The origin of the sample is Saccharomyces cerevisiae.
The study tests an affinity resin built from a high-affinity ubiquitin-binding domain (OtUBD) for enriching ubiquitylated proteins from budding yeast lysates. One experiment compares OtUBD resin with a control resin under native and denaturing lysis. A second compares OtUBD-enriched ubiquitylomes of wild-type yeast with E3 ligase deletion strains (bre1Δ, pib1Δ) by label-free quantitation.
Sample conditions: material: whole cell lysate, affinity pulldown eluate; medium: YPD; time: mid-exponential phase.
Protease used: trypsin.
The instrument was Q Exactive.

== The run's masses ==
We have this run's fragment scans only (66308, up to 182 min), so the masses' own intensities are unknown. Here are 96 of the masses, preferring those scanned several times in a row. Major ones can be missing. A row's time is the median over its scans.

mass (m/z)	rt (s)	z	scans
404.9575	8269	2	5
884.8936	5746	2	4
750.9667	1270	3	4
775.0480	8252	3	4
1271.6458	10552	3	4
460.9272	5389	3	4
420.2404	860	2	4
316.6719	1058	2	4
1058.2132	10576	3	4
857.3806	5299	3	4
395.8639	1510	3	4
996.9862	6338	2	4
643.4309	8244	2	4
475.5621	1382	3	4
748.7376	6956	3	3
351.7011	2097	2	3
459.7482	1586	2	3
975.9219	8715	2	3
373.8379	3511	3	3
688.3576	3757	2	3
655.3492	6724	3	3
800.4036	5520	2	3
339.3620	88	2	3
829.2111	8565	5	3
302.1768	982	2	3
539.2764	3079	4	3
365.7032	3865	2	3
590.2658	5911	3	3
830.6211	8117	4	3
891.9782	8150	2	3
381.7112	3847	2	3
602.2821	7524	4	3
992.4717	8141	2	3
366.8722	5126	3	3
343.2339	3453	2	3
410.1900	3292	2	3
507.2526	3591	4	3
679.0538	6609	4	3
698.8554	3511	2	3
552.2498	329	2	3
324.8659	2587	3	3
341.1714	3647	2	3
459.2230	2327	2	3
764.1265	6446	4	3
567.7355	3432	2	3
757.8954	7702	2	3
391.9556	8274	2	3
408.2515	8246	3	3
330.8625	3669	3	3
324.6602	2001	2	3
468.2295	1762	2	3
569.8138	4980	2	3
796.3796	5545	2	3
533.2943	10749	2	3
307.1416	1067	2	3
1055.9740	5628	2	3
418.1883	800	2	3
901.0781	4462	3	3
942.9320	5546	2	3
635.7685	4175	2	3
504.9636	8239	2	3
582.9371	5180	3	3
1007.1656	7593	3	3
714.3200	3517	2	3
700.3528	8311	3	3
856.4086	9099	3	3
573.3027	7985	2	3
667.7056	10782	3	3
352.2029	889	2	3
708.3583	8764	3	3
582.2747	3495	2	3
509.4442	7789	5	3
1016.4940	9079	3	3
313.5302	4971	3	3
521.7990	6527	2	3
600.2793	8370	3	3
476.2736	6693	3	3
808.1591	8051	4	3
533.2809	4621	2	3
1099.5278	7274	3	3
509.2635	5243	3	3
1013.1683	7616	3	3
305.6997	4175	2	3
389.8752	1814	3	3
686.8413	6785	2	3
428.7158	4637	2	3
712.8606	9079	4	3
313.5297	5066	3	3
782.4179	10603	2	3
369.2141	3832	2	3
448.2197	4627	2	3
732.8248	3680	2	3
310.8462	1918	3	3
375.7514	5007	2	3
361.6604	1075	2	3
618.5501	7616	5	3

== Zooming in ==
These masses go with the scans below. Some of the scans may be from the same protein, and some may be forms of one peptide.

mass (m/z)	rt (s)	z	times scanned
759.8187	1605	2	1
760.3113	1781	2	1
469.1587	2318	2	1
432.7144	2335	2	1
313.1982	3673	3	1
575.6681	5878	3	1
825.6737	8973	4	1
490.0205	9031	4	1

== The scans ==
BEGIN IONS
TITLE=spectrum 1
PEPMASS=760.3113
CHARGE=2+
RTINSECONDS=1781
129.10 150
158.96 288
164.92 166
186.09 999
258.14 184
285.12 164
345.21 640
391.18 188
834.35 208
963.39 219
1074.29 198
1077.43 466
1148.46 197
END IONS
Assignment: ANADANEDN(+0.98)NVDEK
Certainty: low
Lower-ranked matches: ANADANEDNN(+0.98)VDEK (very low)
Matched peaks (first sequence):
186.09	b2
1077.43	y9
963.39	y8
834.35	y7
1148.46	y10
391.18	y3
258.14	y2-H2O
129.10	y1-H2O

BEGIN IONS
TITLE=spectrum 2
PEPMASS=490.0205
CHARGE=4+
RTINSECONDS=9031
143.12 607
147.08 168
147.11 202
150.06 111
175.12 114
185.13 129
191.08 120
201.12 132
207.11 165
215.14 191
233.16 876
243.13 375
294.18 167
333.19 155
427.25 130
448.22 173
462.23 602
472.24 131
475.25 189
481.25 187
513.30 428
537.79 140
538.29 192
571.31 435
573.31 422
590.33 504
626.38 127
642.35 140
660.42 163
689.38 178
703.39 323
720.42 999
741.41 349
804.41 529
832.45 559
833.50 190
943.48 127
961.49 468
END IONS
Assignment: GIKVDLDAAIEELKEASR
Certainty: high
Matched peaks:
143.12	a2
462.23	y4
832.45	y7
590.33	y5
961.49	y8
513.30	b5
573.31	y10(2+)
243.13	int(IE)
741.41	b7
215.14	int(IE-CO)
481.25	y8(2+)
333.19	y3
537.79	y9(2+)
472.24	y8-H2O(2+)
185.13	int(AI)
943.48	y8-H2O
626.38	b6
175.12	y1

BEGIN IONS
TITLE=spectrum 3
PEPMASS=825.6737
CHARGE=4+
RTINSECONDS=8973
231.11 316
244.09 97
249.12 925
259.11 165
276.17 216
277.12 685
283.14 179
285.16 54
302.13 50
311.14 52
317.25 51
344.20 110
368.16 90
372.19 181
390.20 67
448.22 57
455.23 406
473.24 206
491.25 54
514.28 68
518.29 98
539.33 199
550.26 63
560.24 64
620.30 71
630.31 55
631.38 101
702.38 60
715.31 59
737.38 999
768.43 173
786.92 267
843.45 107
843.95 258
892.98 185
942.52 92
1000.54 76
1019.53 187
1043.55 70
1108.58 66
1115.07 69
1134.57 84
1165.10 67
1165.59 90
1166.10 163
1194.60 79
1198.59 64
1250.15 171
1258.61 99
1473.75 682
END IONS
Assignment: EFLTFYGLNESDVVLVPNKDNHHLLETR
Certainty: high
Matched peaks:
737.38	y12(2+)
249.12	a2
277.12	b2
1473.75	y12
786.92	y13(2+)
276.17	y2
473.24	b4-H2O
1019.53	y8
892.98	y15(2+)
372.19	b3-H2O
283.14	int(FY-CO)
768.43	y6
1250.15	y22(2+)
259.11	b2-H2O
843.45	y14(2+)
631.38	y5
518.29	y4
244.09	int(NE)
942.52	y16(2+)
368.16	int(FYG)
1134.57	y9
620.30	b5-H2O
1043.55	y18(2+)
1165.10	y20(2+)
390.20	b3
448.22	int(YGLN)
491.25	b4
285.16	int(GLN)
311.14	int(FY)
302.13	int(SDV)

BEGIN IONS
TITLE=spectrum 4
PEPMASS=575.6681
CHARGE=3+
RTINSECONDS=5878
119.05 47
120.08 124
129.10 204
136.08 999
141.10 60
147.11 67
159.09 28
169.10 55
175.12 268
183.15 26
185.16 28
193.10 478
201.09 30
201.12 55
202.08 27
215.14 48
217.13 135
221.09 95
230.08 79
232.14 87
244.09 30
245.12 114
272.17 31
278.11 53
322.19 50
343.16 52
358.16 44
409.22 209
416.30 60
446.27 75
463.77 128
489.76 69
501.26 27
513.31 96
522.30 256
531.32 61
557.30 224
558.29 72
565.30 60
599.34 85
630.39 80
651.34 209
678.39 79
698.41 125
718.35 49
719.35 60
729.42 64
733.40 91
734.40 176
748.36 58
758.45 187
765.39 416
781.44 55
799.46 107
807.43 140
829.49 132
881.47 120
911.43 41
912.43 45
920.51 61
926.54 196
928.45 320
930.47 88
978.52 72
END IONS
Assignment: KLEDLVTPAGAVDLKR
Certainty: high
Matched peaks:
175.12	y1
926.54	y9
758.45	y7
829.49	y8
463.77	y9(2+)
698.41	b6
799.46	b7
513.31	y4-H2O
733.40	y14-H2O(2+)
599.34	b5
630.39	y5
531.32	y4
416.30	y3
781.44	b7-H2O
343.16	int(GAVD)
358.16	int(LED)

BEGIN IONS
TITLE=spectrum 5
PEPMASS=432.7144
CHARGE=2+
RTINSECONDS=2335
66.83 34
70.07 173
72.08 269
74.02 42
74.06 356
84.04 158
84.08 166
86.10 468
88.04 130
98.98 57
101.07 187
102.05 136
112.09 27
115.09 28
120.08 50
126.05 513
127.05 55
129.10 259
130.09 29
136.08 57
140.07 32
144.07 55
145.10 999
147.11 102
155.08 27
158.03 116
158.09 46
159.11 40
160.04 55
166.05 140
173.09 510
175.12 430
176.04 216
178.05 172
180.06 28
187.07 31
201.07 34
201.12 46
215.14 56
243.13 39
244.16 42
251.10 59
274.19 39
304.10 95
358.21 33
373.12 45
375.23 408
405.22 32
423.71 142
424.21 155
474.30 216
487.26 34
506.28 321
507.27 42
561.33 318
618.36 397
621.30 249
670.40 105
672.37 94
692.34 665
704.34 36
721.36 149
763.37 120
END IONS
Assignment: TAADTVMR
Certainty: high
Matched peaks:
145.10	a2
692.34	y6
173.09	b2
175.12	y1
74.06	a1
506.28	y4
72.08	imm(V)
621.30	y5
424.21	precursor-H2O(2+)+i
423.71	precursor-H2O(2+)
88.04	imm(D)
763.37	y7
201.12	int(TV)
158.09	y1-NH3
405.22	y3
187.07	int(AD)
155.08	b2-H2O
112.09	imm(R-NH3)

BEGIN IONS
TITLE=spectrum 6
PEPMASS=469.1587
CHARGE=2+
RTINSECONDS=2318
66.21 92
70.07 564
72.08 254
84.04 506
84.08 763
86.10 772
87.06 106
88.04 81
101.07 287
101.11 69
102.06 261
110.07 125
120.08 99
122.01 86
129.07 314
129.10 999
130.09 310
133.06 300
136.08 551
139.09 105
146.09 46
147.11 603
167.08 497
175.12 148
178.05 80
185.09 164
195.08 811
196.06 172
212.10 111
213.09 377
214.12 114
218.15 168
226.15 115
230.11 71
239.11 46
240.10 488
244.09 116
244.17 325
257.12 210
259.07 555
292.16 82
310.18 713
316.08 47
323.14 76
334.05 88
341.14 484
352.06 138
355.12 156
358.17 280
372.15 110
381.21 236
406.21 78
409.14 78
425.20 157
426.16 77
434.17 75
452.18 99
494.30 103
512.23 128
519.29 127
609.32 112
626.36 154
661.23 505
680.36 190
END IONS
Assignment: EM(+15.99)C(+45.99)SDYK
Certainty: high
Matched peaks:
129.10	y1-H2O
84.08	imm(K-NH3)
310.18	y2
147.11	y1
259.07	b2-H2O
136.08	imm(Y)
84.04	imm(E-H2O)
661.23	y5
213.09	b2-CH4SO
130.09	y1-NH3
102.06	a1
425.20	y3
352.06	int(C(+45.99)SD)
512.23	y4
334.05	int(C(+45.99)SD-H2O)
292.16	y2-H2O
88.04	imm(D)
101.11	imm(K)

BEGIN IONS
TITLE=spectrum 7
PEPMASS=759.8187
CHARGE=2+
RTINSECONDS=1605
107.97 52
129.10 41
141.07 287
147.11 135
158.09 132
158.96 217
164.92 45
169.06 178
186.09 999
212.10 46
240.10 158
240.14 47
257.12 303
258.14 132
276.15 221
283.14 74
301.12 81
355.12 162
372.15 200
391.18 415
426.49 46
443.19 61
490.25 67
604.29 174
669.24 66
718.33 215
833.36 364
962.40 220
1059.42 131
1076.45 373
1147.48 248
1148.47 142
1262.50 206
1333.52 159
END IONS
Assignment: ANADANEDNNVDEK
Certainty: high
Matched peaks:
186.09	b2
391.18	y3
1076.45	y9
833.36	y7
257.12	b3
1147.48	y10
276.15	y2
962.40	y8
718.33	y6
1262.50	y11
372.15	b4
169.06	b2-NH3
604.29	y5
355.12	b4-NH3
240.10	b3-NH3
147.11	y1
258.14	y2-H2O
158.09	a2
1059.42	y9-NH3
301.12	int(NAD)
490.25	y4
669.24	b7-NH3
443.19	b5
129.10	y1-H2O

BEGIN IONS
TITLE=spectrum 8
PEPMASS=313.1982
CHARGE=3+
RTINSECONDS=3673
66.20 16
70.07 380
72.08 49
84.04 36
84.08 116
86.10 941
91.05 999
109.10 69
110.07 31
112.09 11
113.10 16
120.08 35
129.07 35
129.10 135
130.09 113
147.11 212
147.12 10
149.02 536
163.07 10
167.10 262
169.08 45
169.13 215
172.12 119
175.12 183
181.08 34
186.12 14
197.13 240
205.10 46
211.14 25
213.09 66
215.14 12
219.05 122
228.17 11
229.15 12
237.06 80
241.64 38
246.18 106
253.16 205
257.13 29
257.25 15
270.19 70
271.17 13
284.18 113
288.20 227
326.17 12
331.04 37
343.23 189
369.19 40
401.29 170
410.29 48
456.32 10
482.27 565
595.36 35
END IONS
Assignment: LRPDLPVK
Certainty: high
Matched peaks:
86.10	imm(L/I)
482.27	b4
70.07	imm(P)
197.13	int(PV)
169.13	int(PV-CO)
147.11	y1
253.16	b2-NH3
343.23	y3
175.12	b3-H2O(2+)
129.10	y1-H2O
172.12	y3(2+)
84.08	imm(K-NH3)
130.09	y1-NH3
246.18	y2
270.19	b2
213.09	int(PD)
72.08	imm(V)
369.19	int(RPD)
241.64	b4(2+)
595.36	b5
211.14	int(LP)
229.15	y2-NH3
326.17	int(PDL)
228.17	y2-H2O
112.09	imm(R-NH3)
456.32	y4

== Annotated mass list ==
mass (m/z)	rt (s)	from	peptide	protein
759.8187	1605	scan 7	ANADANEDNNVDEK	ASN2
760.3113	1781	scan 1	ANADANEDN(+0.98)NVDEK (site uncertain)	ASN2
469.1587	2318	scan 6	EM(+15.99)C(+45.99)SDYK	ASN2
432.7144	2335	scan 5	TAADTVMR	ASN2
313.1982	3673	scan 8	LRPDLPVK	MET10
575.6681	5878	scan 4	KLEDLVTPAGAVDLKR	MET10
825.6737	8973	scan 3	EFLTFYGLNESDVVLVPNKDNHHLLETR	MET10
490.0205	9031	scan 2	GIKVDLDAAIEELKEASR	MET10

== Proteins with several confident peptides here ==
- Scans 1, 5, 6 and 7: 3 peptides of Asparagine synthetase [glutamine-hydrolyzing] 2 (ASN2, P49090). These scans cover residues 85-91, 254-267 and 538-545 of its 572 residues.
- Scans 2, 3, 4 and 8: 4 peptides of Sulfite reductase [NADPH] flavoprotein component (MET10, P39692). These scans cover residues 642-649, 703-730, 766-781 and 1012-1029 of its 1035 residues.